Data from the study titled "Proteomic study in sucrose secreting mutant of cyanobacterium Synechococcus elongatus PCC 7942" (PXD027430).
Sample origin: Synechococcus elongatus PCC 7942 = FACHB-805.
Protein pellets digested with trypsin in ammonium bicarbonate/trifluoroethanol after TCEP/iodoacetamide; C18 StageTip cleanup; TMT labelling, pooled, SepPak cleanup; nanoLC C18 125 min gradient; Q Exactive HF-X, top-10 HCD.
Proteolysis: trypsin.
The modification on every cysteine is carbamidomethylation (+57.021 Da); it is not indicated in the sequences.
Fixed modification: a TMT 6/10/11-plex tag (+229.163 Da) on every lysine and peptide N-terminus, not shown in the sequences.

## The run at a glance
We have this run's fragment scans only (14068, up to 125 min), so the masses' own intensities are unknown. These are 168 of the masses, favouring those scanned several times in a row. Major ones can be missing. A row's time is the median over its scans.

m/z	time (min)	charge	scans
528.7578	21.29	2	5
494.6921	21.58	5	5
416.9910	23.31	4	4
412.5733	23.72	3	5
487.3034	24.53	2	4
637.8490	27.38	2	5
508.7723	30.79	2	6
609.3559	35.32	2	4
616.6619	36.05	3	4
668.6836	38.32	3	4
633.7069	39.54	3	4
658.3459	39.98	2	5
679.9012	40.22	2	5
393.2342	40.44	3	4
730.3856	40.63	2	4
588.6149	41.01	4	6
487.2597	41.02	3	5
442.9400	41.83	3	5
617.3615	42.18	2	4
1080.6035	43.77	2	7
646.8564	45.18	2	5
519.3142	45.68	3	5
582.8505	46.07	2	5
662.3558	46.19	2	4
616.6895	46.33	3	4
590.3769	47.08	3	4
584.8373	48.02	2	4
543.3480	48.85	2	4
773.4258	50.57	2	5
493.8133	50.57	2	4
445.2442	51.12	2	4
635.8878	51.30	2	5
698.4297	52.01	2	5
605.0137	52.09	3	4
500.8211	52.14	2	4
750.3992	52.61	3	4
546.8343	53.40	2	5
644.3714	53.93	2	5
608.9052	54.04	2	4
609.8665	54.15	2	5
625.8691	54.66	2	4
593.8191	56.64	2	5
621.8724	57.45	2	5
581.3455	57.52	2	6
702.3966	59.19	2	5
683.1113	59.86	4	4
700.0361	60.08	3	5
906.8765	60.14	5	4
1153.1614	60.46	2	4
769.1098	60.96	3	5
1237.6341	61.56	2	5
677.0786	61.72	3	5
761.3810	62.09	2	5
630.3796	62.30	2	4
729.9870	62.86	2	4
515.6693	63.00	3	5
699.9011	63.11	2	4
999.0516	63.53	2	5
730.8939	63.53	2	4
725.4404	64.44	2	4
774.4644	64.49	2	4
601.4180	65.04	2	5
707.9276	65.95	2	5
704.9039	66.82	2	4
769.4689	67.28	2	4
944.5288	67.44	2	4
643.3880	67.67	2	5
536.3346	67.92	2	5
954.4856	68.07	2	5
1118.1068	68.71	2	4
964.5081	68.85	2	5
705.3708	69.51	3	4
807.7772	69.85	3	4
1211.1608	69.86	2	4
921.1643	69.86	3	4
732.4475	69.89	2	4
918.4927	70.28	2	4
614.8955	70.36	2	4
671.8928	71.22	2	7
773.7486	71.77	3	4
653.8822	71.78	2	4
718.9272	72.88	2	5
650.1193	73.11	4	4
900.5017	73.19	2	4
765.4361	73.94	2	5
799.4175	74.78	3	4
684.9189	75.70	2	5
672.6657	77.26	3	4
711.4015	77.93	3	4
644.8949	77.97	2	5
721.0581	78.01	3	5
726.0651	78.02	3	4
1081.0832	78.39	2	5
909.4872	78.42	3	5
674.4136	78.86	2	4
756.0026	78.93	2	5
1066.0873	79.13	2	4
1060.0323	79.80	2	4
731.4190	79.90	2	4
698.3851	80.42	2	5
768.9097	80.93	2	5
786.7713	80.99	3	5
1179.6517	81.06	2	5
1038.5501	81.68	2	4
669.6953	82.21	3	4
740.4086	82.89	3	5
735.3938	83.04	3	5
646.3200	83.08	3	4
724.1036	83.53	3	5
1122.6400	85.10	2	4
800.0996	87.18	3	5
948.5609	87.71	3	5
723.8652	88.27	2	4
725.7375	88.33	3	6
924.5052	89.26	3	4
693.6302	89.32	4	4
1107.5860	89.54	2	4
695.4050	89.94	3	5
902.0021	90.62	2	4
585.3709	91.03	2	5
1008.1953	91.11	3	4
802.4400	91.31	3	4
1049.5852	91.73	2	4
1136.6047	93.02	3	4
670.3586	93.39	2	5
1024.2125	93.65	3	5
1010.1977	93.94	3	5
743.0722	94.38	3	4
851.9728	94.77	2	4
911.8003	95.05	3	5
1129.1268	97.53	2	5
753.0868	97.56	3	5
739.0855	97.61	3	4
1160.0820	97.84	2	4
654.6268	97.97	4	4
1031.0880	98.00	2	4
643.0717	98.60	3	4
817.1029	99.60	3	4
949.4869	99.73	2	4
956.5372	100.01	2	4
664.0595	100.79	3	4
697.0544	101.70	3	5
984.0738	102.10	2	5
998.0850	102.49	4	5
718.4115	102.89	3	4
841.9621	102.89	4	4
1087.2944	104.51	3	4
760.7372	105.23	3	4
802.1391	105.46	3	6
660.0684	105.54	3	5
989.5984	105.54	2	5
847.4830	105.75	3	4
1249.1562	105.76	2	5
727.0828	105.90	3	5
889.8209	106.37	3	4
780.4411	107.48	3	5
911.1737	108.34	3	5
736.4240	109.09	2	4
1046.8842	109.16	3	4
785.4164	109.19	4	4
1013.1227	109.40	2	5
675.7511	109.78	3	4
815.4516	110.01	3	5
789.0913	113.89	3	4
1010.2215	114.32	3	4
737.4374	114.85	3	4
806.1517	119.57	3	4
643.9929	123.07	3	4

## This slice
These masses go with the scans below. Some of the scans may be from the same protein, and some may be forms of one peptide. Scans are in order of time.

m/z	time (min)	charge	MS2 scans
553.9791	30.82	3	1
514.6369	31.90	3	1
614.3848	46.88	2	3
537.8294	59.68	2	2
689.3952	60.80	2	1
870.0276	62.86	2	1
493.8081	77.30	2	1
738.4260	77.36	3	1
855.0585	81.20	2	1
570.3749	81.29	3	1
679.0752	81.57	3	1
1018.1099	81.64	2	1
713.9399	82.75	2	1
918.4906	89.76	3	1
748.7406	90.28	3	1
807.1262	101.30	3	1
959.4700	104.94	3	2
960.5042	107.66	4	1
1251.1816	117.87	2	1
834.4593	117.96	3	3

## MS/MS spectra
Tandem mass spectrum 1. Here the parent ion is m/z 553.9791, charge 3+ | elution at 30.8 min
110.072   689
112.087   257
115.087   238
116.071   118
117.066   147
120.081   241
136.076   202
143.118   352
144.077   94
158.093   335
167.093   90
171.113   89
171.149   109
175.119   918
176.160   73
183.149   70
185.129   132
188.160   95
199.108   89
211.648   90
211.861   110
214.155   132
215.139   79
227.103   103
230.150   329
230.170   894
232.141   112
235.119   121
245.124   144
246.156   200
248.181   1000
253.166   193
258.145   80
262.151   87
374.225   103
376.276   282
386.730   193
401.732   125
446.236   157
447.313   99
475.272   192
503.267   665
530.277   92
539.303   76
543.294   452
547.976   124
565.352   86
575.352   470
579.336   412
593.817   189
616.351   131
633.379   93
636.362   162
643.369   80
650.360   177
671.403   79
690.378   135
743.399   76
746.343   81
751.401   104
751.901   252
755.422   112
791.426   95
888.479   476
Call: SGELRPTDTLVSR (confidence 99%)
Ion assignments: 175.12 [y1], 262.15 [y2], 575.35 [y5], 690.38 [y6], 791.43 [y7], 888.48 [y8], 579.34 [y10(2+)], 374.23 [b2], 503.27 [b3], 616.35 [b4], 386.73 [b5(2+)], 543.29 [b8(2+)], 593.82 [b9(2+)], 650.36 [b10(2+)], 158.09 [y1-17], 245.12 [y2-17], 755.42 [b5-17], 475.27 [a3], 547.98 [precursor-18(3+)], 112.09 [immonium R-17], 230.17 [cleaved tag]

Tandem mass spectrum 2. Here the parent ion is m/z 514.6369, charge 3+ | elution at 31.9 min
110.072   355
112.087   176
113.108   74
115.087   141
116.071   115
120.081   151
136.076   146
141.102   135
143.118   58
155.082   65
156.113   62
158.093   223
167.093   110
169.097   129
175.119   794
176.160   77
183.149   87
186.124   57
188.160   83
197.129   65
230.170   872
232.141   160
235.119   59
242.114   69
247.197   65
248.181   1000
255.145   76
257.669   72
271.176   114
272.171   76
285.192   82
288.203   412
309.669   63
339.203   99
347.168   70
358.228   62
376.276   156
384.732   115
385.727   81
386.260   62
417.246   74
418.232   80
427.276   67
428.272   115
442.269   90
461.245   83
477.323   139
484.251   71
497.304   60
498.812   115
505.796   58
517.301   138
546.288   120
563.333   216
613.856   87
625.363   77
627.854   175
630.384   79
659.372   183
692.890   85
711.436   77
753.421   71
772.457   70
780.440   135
Call: QRQQLLEELR (confidence 99%)
Ion assignments: 175.12 [y1], 288.20 [y2], 417.25 [y3], 546.29 [y4], 659.37 [y5], 772.46 [y6], 358.23 [b1], 257.67 [b2(2+)], 385.73 [b4(2+)], 442.27 [b5(2+)], 498.81 [b6(2+)], 563.33 [b7(2+)], 627.85 [b8(2+)], 158.09 [y1-17], 271.18 [y2-17], 497.30 [b2-17], 625.36 [b3-17], 753.42 [b4-17], 112.09 [immonium R-17], 230.17 [cleaved tag]

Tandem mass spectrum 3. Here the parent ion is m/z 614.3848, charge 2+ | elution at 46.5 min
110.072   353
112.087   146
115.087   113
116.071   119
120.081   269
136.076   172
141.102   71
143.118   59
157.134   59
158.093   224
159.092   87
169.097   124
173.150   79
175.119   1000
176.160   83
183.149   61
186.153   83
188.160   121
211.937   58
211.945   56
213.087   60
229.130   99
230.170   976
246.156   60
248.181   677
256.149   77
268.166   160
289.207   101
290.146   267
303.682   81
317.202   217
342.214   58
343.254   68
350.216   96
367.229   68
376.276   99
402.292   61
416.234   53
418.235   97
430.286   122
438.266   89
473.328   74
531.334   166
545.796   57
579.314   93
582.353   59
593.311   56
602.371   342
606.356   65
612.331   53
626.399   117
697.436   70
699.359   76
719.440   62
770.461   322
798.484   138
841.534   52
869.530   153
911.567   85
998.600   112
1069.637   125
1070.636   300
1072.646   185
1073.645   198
Call: SLTAPAVLAR (confidence 99%)
Ion assignments: 175.12 [y1], 246.16 [y2], 626.40 [y6], 697.44 [y7], 798.48 [y8], 911.57 [y9], 317.20 [b1], 430.29 [b2], 531.33 [b3], 602.37 [b4], 770.46 [b6], 869.53 [b7], 158.09 [y1-17], 229.13 [y2-17], 342.21 [y3-17], 289.21 [a1], 402.29 [a2], 841.53 [a7], 268.17 [PAV internal], 112.09 [immonium R-17], 230.17 [cleaved tag]

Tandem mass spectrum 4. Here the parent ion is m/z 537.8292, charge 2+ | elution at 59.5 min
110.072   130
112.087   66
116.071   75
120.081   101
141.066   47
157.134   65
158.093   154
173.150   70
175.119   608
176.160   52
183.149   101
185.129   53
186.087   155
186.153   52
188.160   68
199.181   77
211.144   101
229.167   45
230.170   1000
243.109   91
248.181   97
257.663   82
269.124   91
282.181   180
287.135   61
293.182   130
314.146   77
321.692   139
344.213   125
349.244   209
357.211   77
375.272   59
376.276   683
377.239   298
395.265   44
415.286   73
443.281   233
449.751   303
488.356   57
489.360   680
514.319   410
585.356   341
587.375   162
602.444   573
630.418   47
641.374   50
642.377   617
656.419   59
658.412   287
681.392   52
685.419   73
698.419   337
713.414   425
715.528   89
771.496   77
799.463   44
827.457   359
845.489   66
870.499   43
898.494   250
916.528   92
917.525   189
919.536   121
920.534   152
Call: FPLALER (confidence 99%)
Ion assignments: 175.12 [y1], 698.42 [y6], 377.24 [b1], 587.38 [b3], 658.41 [b4], 771.50 [b5], 158.09 [y1-17], 287.14 [y2-17], 681.39 [y6-17], 349.24 [a1], 630.42 [a4], 282.18 [PLA internal], 395.27 [PLAL internal], 112.09 [immonium R-17], 120.08 [immonium F], 230.17 [cleaved tag]

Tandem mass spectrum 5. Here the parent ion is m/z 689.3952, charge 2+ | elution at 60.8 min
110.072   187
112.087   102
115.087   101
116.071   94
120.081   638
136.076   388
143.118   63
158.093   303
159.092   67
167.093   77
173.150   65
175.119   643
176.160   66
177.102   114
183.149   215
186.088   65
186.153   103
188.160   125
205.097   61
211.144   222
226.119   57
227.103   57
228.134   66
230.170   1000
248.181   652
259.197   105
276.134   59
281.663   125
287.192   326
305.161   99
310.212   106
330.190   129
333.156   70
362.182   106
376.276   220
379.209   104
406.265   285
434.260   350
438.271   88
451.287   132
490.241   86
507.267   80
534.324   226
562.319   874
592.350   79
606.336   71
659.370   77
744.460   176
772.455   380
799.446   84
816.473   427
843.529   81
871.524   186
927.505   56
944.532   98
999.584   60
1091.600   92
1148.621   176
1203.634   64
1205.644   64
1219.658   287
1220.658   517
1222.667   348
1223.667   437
Call: GFQPLVQGFR (confidence 99%)
Ion assignments: 175.12 [y1], 379.21 [y3], 507.27 [y4], 606.34 [y5], 816.47 [y7], 944.53 [y8], 1091.60 [y9], 287.19 [b1], 434.26 [b2], 562.32 [b3], 659.37 [b4], 772.46 [b5], 871.52 [b6], 999.58 [b7], 158.09 [y1-17], 305.16 [y2-17], 362.18 [y3-17], 490.24 [y4-17], 799.45 [y7-17], 927.51 [y8-17], 259.20 [a1], 406.27 [a2], 534.32 [a3], 744.46 [a5], 843.53 [a6], 177.10 [GF-28 internal], 183.15 [PL-28 internal], 186.09 [QG internal], 205.10 [GF internal], 211.14 [PL internal], 226.12 [QP internal], 228.13 [VQ internal], 276.13 [FQ internal], 310.21 [PLV internal], 333.16 [QGF internal], 438.27 [QPLV internal], 112.09 [immonium R-17], 120.08 [immonium F], 230.17 [cleaved tag]

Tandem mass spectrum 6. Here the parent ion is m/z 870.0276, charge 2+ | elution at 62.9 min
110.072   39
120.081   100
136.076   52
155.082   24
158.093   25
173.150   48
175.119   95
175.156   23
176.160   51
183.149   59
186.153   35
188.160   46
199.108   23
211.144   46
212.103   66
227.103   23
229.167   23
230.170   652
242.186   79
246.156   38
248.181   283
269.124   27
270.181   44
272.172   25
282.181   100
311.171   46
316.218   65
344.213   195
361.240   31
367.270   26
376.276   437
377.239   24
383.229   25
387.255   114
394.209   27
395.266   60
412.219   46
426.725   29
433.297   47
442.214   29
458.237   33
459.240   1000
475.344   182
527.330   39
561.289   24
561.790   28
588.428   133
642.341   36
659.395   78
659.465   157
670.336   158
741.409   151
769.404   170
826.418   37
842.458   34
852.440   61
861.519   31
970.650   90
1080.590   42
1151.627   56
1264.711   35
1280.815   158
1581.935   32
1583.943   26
Call: NDPNVTPIALVK (confidence 99%)
Ion assignments: 376.28 [y1], 475.34 [y2], 588.43 [y3], 659.47 [y4], 970.65 [y7], 1280.82 [y10], 344.21 [b1], 459.24 [b2], 670.34 [b4], 769.40 [b5], 1080.59 [b8], 1151.63 [b9], 1264.71 [b10], 442.21 [b2-17], 852.44 [b6-18], 316.22 [a1], 642.34 [a4], 741.41 [a5], 861.52 [precursor-17(2+)], 183.15 [PI-28 internal], 199.11 [TP internal], 211.14 [PI internal], 212.10 [PN internal], 282.18 [PIA internal], 311.17 [PNV internal], 383.23 [TPIA internal], 395.27 [PIAL internal], 412.22 [PNVT internal], 230.17 [cleaved tag]

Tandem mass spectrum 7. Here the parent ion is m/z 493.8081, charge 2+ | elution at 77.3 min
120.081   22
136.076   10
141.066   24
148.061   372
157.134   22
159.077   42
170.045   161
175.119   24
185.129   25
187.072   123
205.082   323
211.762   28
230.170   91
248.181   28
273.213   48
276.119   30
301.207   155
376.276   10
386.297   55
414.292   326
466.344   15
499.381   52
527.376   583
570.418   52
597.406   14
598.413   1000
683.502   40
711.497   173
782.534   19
Call: ALLAIAGE (confidence 99%)
Ion assignments: 148.06 [y1], 205.08 [y2], 276.12 [y3], 301.21 [b1], 414.29 [b2], 527.38 [b3], 598.41 [b4], 711.50 [b5], 782.53 [b6], 187.07 [y2-18], 273.21 [a1], 386.30 [a2], 499.38 [a3], 570.42 [a4], 683.50 [a5], 157.13 [LA-28 internal], 185.13 [LA internal], 230.17 [cleaved tag]

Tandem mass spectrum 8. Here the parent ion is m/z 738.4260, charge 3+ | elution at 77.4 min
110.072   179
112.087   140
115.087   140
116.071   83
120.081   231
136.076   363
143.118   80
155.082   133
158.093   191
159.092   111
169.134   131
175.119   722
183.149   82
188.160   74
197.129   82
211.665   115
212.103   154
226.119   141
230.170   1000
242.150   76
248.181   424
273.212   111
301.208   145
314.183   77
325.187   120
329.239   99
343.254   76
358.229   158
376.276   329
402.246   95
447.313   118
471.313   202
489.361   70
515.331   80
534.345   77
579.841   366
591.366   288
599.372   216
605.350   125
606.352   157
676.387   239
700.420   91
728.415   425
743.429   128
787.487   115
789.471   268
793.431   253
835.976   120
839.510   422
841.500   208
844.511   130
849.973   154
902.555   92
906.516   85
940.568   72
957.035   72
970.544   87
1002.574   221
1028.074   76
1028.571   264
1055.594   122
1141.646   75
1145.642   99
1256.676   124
Call: AGLQELVDRYPNLLAGVR (confidence 99%)
Ion assignments: 175.12 [y1], 402.25 [y4], 515.33 [y5], 839.51 [y8], 1002.57 [y9], 579.84 [y10(2+)], 743.43 [y13(2+)], 957.04 [y17(2+)], 301.21 [b1], 358.23 [b2], 471.31 [b3], 599.37 [b4], 728.42 [b5], 841.50 [b6], 940.57 [b7], 1055.59 [b8], 606.35 [b9(2+)], 793.43 [b12(2+)], 849.97 [b13(2+)], 906.52 [b14(2+)], 970.54 [b16(2+)], 158.09 [y1-17], 314.18 [y3-17], 1141.65 [y10-17], 1256.68 [y11-17], 273.21 [a1], 700.42 [a5], 212.10 [PN internal], 242.15 [LQ internal], 325.19 [PNL internal], 112.09 [immonium R-17], 136.08 [immonium Y], 230.17 [cleaved tag]

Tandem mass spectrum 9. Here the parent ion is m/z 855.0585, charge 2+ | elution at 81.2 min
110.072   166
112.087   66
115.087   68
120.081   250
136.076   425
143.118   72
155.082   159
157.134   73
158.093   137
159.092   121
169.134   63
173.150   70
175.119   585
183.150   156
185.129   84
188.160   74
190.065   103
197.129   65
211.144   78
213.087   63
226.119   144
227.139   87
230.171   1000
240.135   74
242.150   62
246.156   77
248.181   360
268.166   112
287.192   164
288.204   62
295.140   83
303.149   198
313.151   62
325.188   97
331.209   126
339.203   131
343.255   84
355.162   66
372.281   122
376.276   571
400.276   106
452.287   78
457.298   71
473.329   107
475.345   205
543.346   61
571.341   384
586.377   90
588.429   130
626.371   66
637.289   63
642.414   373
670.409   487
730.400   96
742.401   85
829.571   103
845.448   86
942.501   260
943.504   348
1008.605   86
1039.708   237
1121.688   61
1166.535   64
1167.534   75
Call: GLGGGVPIGALLVK (confidence 99%)
Ion assignments: 376.28 [y1], 475.35 [y2], 588.43 [y3], 829.57 [y6], 1039.71 [y8], 287.19 [b1], 400.28 [b2], 457.30 [b3], 571.34 [b5], 670.41 [b6], 1008.61 [b10], 1121.69 [b11], 372.28 [a2], 543.35 [a5], 642.41 [a6], 242.15 [IGA internal], 268.17 [PIG internal], 339.20 [PIGA internal], 452.29 [PIGAL internal], 230.17 [cleaved tag]

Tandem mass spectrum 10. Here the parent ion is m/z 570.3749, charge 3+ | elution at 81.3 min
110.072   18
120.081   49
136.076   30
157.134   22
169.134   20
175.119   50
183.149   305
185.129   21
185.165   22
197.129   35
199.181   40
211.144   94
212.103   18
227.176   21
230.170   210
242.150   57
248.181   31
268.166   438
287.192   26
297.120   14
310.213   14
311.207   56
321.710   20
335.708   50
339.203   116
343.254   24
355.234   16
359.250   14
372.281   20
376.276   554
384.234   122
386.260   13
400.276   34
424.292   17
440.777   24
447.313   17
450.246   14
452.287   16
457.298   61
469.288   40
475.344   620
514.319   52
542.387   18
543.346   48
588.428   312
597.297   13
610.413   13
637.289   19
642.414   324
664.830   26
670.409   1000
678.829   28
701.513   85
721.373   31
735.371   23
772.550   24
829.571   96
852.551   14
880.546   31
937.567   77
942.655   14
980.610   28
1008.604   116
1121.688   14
The same neutral mass as scan 9, in a different charge state and at about the same time. Recurring here: that scan's b3, b6, b10, b11, y1, y2, y3 and y6.
Call: GLGGGVPIGALLVK (confidence 99%)
Ion assignments: 376.28 [y1], 475.34 [y2], 588.43 [y3], 701.51 [y4], 772.55 [y5], 829.57 [y6], 942.66 [y7], 287.19 [b1], 400.28 [b2], 457.30 [b3], 514.32 [b4], 670.41 [b6], 880.55 [b8], 937.57 [b9], 1008.60 [b10], 1121.69 [b11], 359.25 [y1-17], 372.28 [a2], 642.41 [a6], 852.55 [a8], 980.61 [a10], 157.13 [AL-28 internal], 169.13 [VP-28 internal], 183.15 [PI-28 internal], 185.13 [AL internal], 197.13 [VP internal], 199.18 [LL-28 internal], 211.14 [PI internal], 227.18 [LL internal], 242.15 [IGA internal], 268.17 [PIG internal], 310.21 [VPI internal], 339.20 [PIGA internal], 355.23 [IGAL internal], 452.29 [PIGAL internal], 230.17 [cleaved tag]

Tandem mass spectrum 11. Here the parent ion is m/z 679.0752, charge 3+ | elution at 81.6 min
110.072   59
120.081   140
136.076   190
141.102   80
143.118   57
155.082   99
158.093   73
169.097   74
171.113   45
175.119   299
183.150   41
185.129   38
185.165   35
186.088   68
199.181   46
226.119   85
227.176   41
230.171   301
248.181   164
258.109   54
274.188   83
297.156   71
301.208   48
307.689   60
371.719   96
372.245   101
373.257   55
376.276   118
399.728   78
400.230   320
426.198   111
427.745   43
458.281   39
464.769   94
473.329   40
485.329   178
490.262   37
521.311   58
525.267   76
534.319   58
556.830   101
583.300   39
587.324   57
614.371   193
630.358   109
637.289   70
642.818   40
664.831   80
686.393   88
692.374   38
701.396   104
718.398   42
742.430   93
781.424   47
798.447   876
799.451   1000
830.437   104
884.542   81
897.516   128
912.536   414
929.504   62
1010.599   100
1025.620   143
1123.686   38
Call: AAIEQGLLLVPAGAEVVR (confidence 99%)
Ion assignments: 175.12 [y1], 274.19 [y2], 373.26 [y3], 630.36 [y6], 701.40 [y7], 798.45 [y8], 399.73 [y8(2+)], 897.52 [y9], 1010.60 [y10], 1123.69 [y11], 301.21 [b1], 372.25 [b2], 485.33 [b3], 614.37 [b4], 742.43 [b5], 799.45 [b6], 912.54 [b7], 1025.62 [b8], 158.09 [y1-17], 781.42 [y8-17], 884.54 [a7], 141.10 [PA-28 internal], 143.12 [GL-28 internal], 169.10 [PA internal], 171.11 [GL internal], 185.13 [AI internal], 186.09 [QG internal], 199.18 [LL-28 internal], 226.12 [PAG internal], 227.18 [LL internal], 258.11 [EQ internal], 297.16 [PAGA internal], 426.20 [PAGAE internal], 525.27 [PAGAEV internal], 230.17 [cleaved tag]

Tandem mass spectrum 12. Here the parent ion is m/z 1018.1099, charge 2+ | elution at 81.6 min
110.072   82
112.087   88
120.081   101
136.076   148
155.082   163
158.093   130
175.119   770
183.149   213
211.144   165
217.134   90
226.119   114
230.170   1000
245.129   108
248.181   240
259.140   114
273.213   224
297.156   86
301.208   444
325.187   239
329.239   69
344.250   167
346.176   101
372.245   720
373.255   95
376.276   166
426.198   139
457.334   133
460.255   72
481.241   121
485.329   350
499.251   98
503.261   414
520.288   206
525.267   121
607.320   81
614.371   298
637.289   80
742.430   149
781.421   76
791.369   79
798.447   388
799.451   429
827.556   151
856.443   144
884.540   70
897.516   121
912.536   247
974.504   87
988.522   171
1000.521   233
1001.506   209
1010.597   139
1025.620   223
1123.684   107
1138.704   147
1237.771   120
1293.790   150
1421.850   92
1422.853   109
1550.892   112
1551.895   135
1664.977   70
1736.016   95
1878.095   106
The same neutral mass as scan 11, in a different charge state and at about the same time. Recurring here: that scan's b7, b8, y1, y3, y8, y9, y10 and y11.
Call: AAIEQGLLLVPAGAEVVR (confidence 99%)
Ion assignments: 175.12 [y1], 373.26 [y3], 798.45 [y8], 897.52 [y9], 1010.60 [y10], 1123.68 [y11], 1293.79 [y13], 1421.85 [y14], 1550.89 [y15], 301.21 [b1], 372.25 [b2], 485.33 [b3], 614.37 [b4], 742.43 [b5], 799.45 [b6], 912.54 [b7], 1025.62 [b8], 1138.70 [b9], 1237.77 [b10], 158.09 [y1-17], 781.42 [y8-17], 273.21 [a1], 344.25 [a2], 457.33 [a3], 884.54 [a7], 226.12 [PAG internal], 297.16 [PAGA internal], 325.19 [VPAG internal], 426.20 [PAGAE internal], 525.27 [PAGAEV internal], 112.09 [immonium R-17], 230.17 [cleaved tag], 1422.85 [y14 13C], 1551.90 [y15 13C]

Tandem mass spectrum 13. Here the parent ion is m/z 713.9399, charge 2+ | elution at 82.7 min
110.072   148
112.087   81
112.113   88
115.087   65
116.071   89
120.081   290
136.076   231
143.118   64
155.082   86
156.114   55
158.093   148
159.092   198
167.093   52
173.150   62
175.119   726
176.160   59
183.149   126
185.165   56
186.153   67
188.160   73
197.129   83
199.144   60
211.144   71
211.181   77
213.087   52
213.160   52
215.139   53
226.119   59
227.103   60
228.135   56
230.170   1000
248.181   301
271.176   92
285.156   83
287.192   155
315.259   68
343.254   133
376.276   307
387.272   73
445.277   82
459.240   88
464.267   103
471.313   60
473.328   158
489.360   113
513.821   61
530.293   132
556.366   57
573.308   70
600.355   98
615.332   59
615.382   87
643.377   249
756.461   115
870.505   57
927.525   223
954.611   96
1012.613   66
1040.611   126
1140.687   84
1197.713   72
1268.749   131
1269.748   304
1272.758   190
Call: GWGLINGLVLR (confidence 99%)
Ion assignments: 175.12 [y1], 387.27 [y3], 954.61 [y9], 1140.69 [y10], 287.19 [b1], 530.29 [b3], 643.38 [b4], 756.46 [b5], 870.51 [b6], 927.53 [b7], 1040.61 [b8], 158.09 [y1-17], 271.18 [y2-17], 445.28 [a2], 615.38 [a4], 1012.61 [a8], 285.16 [ING internal], 112.09 [immonium R-17], 159.09 [immonium W], 230.17 [cleaved tag]

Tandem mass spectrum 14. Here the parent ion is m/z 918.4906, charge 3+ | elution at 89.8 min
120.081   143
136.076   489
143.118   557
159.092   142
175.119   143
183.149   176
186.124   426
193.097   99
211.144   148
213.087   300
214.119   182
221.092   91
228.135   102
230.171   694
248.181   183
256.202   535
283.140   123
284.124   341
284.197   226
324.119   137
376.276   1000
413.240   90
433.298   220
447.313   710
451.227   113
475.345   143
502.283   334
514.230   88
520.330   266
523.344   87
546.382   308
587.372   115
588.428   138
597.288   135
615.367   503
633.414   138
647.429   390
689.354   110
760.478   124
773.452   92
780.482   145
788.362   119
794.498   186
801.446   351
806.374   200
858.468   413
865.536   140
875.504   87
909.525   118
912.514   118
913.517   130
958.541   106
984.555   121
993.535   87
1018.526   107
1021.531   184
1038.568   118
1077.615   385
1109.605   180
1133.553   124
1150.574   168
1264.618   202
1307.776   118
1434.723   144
Call: SGQLWGYENLGIEPDAFTVAK (confidence 99%)
Ion assignments: 376.28 [y1], 447.31 [y2], 546.38 [y3], 647.43 [y4], 794.50 [y5], 865.54 [y6], 1077.62 [y8], 502.28 [b3], 615.37 [b4], 801.45 [b5], 858.47 [b6], 1021.53 [b7], 1150.57 [b8], 1264.62 [b9], 1434.72 [b11], 1133.55 [b8-17], 587.37 [a4], 773.45 [a5], 993.54 [a7], 193.10 [GY-28 internal], 213.09 [PD internal], 221.09 [GY internal], 228.14 [NL internal], 284.12 [PDA internal], 284.20 [LGI internal], 413.24 [LGIE internal], 120.08 [immonium F], 136.08 [immonium Y], 159.09 [immonium W], 230.17 [cleaved tag]
Probable co-eluting peptide: GTDESSIVDSSLTLVM[Oxidation]DGDLVK/3 at m/z 919.15, with 475.35 [y2], 588.43 [y3], 760.48 [y5], 806.37 [b6], 875.50 [y6], 1018.53 [b8]

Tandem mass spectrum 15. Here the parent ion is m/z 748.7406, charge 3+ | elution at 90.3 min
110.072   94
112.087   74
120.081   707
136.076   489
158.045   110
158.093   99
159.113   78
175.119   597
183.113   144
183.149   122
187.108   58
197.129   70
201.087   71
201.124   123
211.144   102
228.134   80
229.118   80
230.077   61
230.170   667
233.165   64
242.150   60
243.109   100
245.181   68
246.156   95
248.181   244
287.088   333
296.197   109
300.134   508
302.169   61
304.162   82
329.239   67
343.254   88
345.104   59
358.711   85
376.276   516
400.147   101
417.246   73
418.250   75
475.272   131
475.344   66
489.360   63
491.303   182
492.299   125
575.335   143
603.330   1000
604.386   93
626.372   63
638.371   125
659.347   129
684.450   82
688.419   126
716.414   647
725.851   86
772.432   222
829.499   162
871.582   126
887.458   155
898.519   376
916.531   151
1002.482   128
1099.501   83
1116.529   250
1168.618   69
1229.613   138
Call: STGQLLSVLNDDINQLER (confidence 99%)
Ion assignments: 175.12 [y1], 304.16 [y2], 417.25 [y3], 659.35 [y5], 772.43 [y6], 887.46 [y7], 1002.48 [y8], 1116.53 [y9], 1229.61 [y10], 418.25 [b2], 475.27 [b3], 603.33 [b4], 716.41 [b5], 829.50 [b6], 916.53 [b7], 158.09 [y1-17], 1099.50 [y9-17], 898.52 [b7-18], 575.34 [a4], 688.42 [a5], 345.10 [NDD internal], 112.09 [immonium R-17], 230.17 [cleaved tag]

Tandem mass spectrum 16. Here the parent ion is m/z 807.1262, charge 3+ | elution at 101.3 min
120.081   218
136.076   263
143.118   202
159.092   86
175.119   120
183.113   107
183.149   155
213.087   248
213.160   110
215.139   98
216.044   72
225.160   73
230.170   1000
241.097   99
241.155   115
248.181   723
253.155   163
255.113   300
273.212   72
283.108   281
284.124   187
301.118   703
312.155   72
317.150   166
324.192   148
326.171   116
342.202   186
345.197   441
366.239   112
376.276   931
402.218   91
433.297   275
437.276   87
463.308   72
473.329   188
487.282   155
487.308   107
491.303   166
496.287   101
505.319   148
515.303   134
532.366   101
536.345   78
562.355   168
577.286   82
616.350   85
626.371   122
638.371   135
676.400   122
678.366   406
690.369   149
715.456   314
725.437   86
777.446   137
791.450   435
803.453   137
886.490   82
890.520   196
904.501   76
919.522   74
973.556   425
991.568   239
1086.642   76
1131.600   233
Call: LYGDLVTILAPDAATNWK (confidence 99%)
Ion assignments: 376.28 [y1], 562.36 [y2], 676.40 [y3], 777.45 [y4], 919.52 [y6], 1131.60 [y8], 678.37 [b4], 791.45 [b5], 890.52 [b6], 991.57 [b7], 973.56 [b7-18], 1086.64 [b8-18], 284.12 [APD internal], 136.08 [immonium Y], 159.09 [immonium W], 230.17 [cleaved tag]

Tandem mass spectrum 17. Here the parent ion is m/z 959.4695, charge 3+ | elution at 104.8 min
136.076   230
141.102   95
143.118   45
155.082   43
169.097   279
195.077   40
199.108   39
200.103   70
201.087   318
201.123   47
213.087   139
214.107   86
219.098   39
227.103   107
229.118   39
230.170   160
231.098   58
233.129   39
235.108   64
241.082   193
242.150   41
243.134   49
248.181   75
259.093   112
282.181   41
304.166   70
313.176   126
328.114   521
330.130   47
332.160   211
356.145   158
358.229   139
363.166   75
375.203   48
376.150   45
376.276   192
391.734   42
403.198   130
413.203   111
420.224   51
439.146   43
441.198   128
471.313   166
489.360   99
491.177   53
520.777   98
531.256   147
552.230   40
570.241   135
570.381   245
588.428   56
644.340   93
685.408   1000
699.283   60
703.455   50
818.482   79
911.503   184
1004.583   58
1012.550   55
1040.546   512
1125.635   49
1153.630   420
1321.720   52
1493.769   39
Call: QLVDPEELPAYAQLYPDDLEEEA (confidence 90%)
Ion assignments: 219.10 [y2], 358.23 [b1], 471.31 [b2], 570.38 [b3], 685.41 [b4], 911.50 [b6], 1040.55 [b7], 1153.63 [b8], 1321.72 [b10], 201.09 [y2-18], 330.13 [y3-18], 1012.55 [a7], 1125.64 [a8], 141.10 [PA-28 internal], 169.10 [PA internal], 199.11 [PE-28 internal], 200.10 [AQ internal], 201.12 [DL-28 internal], 213.09 [DP internal], 227.10 [PE internal], 229.12 [DL internal], 231.10 [EE-28 internal], 235.11 [AY internal], 241.08 [EE-18 internal], 242.15 [QL internal], 243.13 [EL internal], 259.09 [EE internal], 282.18 [LPA internal], 328.11 [PDD internal], 332.16 [PAY internal], 356.15 [PEE internal], 363.17 [YAQ internal], 376.15 [YPD internal], 403.20 [PAYA internal], 441.20 [VDPE internal], 491.18 [YPDD internal], 531.26 [PAYAQ internal], 570.24 [PDDLE internal], 644.34 [PAYAQL internal], 699.28 [PDDLEE internal], 136.08 [immonium Y], 230.17 [cleaved tag]

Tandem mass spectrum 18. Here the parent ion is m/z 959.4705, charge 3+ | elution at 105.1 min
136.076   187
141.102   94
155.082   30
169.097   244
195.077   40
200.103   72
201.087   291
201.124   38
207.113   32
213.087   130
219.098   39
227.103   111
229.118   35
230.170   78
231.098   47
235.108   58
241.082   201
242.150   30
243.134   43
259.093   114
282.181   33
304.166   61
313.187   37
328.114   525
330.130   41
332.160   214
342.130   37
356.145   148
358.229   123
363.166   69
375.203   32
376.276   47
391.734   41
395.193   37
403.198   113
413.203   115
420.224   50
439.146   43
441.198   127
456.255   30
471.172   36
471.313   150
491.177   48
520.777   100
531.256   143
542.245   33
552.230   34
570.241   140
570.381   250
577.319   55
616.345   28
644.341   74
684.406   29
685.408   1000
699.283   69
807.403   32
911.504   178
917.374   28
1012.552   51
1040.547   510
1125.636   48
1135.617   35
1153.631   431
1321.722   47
The same precursor as scan 17 and at about the same time. Shared peaks include scan 17's b2, b3, b4, b6, b7, b8, b10 and y2.
Call: QLVDPEELPAYAQLYPDDLEEEA (confidence 90%)
Ion assignments: 219.10 [y2], 917.37 [y8], 358.23 [b1], 471.31 [b2], 570.38 [b3], 685.41 [b4], 911.50 [b6], 1040.55 [b7], 1153.63 [b8], 1321.72 [b10], 201.09 [y2-18], 330.13 [y3-18], 1135.62 [b8-18], 1012.55 [a7], 1125.64 [a8], 141.10 [PA-28 internal], 169.10 [PA internal], 200.10 [AQ internal], 201.12 [DL-28 internal], 207.11 [AY-28 internal], 213.09 [DP internal], 227.10 [PE internal], 229.12 [DL internal], 231.10 [EE-28 internal], 235.11 [AY internal], 241.08 [EE-18 internal], 242.15 [QL internal], 243.13 [EL internal], 259.09 [EE internal], 282.18 [LPA internal], 313.19 [AQL internal], 328.11 [PDD internal], 332.16 [PAY internal], 342.13 [DPE internal], 356.15 [PEE internal], 363.17 [YAQ internal], 403.20 [PAYA internal], 441.20 [VDPE internal], 471.17 [DPEE internal], 491.18 [YPDD internal], 531.26 [PAYAQ internal], 570.24 [PDDLE internal], 644.34 [PAYAQL internal], 699.28 [PDDLEE internal], 136.08 [immonium Y], 230.17 [cleaved tag]

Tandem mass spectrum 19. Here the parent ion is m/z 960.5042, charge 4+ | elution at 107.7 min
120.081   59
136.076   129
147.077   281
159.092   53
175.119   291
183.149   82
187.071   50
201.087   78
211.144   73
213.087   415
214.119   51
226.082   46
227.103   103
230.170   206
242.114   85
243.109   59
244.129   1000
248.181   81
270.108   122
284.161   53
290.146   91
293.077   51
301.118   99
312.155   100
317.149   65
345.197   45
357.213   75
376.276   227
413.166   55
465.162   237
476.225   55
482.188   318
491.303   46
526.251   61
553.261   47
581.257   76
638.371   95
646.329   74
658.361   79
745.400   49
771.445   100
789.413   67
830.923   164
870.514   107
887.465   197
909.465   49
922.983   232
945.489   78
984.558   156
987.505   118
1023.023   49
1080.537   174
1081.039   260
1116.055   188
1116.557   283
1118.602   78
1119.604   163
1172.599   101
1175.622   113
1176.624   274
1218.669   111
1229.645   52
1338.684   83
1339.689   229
Call: GEELIVNPHPDTELAEADALIVVGENQALSQLPQ (confidence 90%)
Ion assignments: 147.08 [y1], 244.13 [y2], 357.21 [y3], 658.36 [b4], 771.45 [b5], 870.51 [b6], 984.56 [b7], 1218.67 [b9], 830.92 [b13(2+)], 887.47 [b14(2+)], 922.98 [b15(2+)], 987.51 [b16(2+)], 1023.02 [b17(2+)], 1080.54 [b18(2+)], 1116.06 [b19(2+)], 1172.60 [b20(2+)], 227.10 [y2-17], 230.17 [cleaved tag], 1081.04 [b18(2+) 13C], 1116.56 [b19(2+) 13C]

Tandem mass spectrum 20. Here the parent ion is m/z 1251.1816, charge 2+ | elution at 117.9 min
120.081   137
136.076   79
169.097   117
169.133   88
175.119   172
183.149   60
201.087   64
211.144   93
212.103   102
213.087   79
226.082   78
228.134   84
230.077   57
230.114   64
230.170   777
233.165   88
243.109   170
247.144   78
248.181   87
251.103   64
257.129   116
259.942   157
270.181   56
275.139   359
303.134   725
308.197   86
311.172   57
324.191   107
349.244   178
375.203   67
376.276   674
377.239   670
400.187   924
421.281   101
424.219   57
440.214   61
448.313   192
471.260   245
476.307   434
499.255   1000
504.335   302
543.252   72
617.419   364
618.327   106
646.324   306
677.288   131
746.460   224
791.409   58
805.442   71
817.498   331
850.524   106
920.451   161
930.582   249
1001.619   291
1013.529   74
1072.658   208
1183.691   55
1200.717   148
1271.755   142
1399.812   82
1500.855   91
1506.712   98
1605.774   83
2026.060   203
Call: FVPPLIVSAAEIDEALAMTER (confidence 90%)
Ion assignments: 175.12 [y1], 791.41 [y7], 920.45 [y8], 1506.71 [y14], 1605.77 [y15], 2026.06 [y19], 1013.53 [y19(2+)], 377.24 [b1], 476.31 [b2], 349.24 [a1], 448.31 [a2], 120.08 [immonium F], 230.17 [cleaved tag]

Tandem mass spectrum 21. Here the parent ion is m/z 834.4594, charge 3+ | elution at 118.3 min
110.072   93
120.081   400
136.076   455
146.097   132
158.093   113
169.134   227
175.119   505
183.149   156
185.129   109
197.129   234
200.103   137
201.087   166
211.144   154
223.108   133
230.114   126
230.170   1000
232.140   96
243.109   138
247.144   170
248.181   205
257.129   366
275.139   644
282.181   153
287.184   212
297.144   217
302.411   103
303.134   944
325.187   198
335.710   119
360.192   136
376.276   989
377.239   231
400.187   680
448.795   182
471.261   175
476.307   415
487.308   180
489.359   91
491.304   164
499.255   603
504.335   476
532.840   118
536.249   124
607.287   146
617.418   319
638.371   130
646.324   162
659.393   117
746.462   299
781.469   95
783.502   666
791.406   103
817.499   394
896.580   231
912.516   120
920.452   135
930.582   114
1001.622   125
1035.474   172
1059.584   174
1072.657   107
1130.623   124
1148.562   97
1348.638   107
Same neutral mass as scan 20, in a different charge state and at about the same time. Shared peaks include that scan's b1, b2, y1, y7 and y8.
Call: FVPPLIVSAAEIDEALAMTER (confidence 99%)
Ion assignments: 175.12 [y1], 536.25 [y4], 607.29 [y5], 791.41 [y7], 920.45 [y8], 1035.47 [y9], 1148.56 [y10], 1348.64 [y12], 377.24 [b1], 476.31 [b2], 783.50 [b5], 896.58 [b6], 158.09 [y1-17], 230.11 [SAA internal], 120.08 [immonium F], 230.17 [cleaved tag]

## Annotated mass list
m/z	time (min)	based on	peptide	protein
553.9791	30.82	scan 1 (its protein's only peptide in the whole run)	SGELRPTDTLVSR	Uncharacterized protein (Q31MH8) (rests on one peptide)
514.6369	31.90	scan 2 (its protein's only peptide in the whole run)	QRQQLLEELR	SWIM-type domain-containing protein (Q31NI1) (rests on one peptide)
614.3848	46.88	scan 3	SLTAPAVLAR	TrkA family potassium uptake protein (Q31PA8)
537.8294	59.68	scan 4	FPLALER	argD
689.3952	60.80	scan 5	GFQPLVQGFR	argD
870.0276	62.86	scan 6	NDPNVTPIALVK	argD
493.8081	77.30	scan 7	ALLAIAGE	argD
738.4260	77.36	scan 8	AGLQELVDRYPNLLAGVR	argD
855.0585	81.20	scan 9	GLGGGVPIGALLVK	argD
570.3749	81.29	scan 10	GLGGGVPIGALLVK	argD
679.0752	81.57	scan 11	AAIEQGLLLVPAGAEVVR	argD
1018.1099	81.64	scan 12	AAIEQGLLLVPAGAEVVR	argD
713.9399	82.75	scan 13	GWGLINGLVLR	argD
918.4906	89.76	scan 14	SGQLWGYENLGIEPDAFTVAK	argD
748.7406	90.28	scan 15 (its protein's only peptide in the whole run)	STGQLLSVLNDDINQLER	ATPase (Q31LD0) (rests on one peptide)
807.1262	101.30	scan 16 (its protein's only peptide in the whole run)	LYGDLVTILAPDAATNWK	Zinc-binding oxidoreductase (Q31RS1) (rests on one peptide)
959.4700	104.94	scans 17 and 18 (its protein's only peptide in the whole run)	QLVDPEELPAYAQLYPDDLEEEA	Uncharacterized protein (Q31RX0) (rests on one peptide)
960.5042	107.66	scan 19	GEELIVNPHPDTELAEADALIVVGENQALSQLPQ	TrkA family potassium uptake protein (Q31PA8)
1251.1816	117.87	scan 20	FVPPLIVSAAEIDEALAMTER	argD
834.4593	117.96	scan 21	FVPPLIVSAAEIDEALAMTER	argD

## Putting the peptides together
- Scans 3 and 19: 2 peptides of TrkA family potassium uptake protein (Synpcc7942_1081, Q31PA8). These scans cover residues 149-158 and 200-233 of its 233 residues.
- Scans 4, 5, 6, 7, 8, 9, 10, 11, 12, 13, 14, 20 and 21: 10 peptides of Acetylornithine aminotransferase (argD, Q31PP6). These scans cover residues 34-40, 170-179, 251-285 and 335-422 of its 422 residues.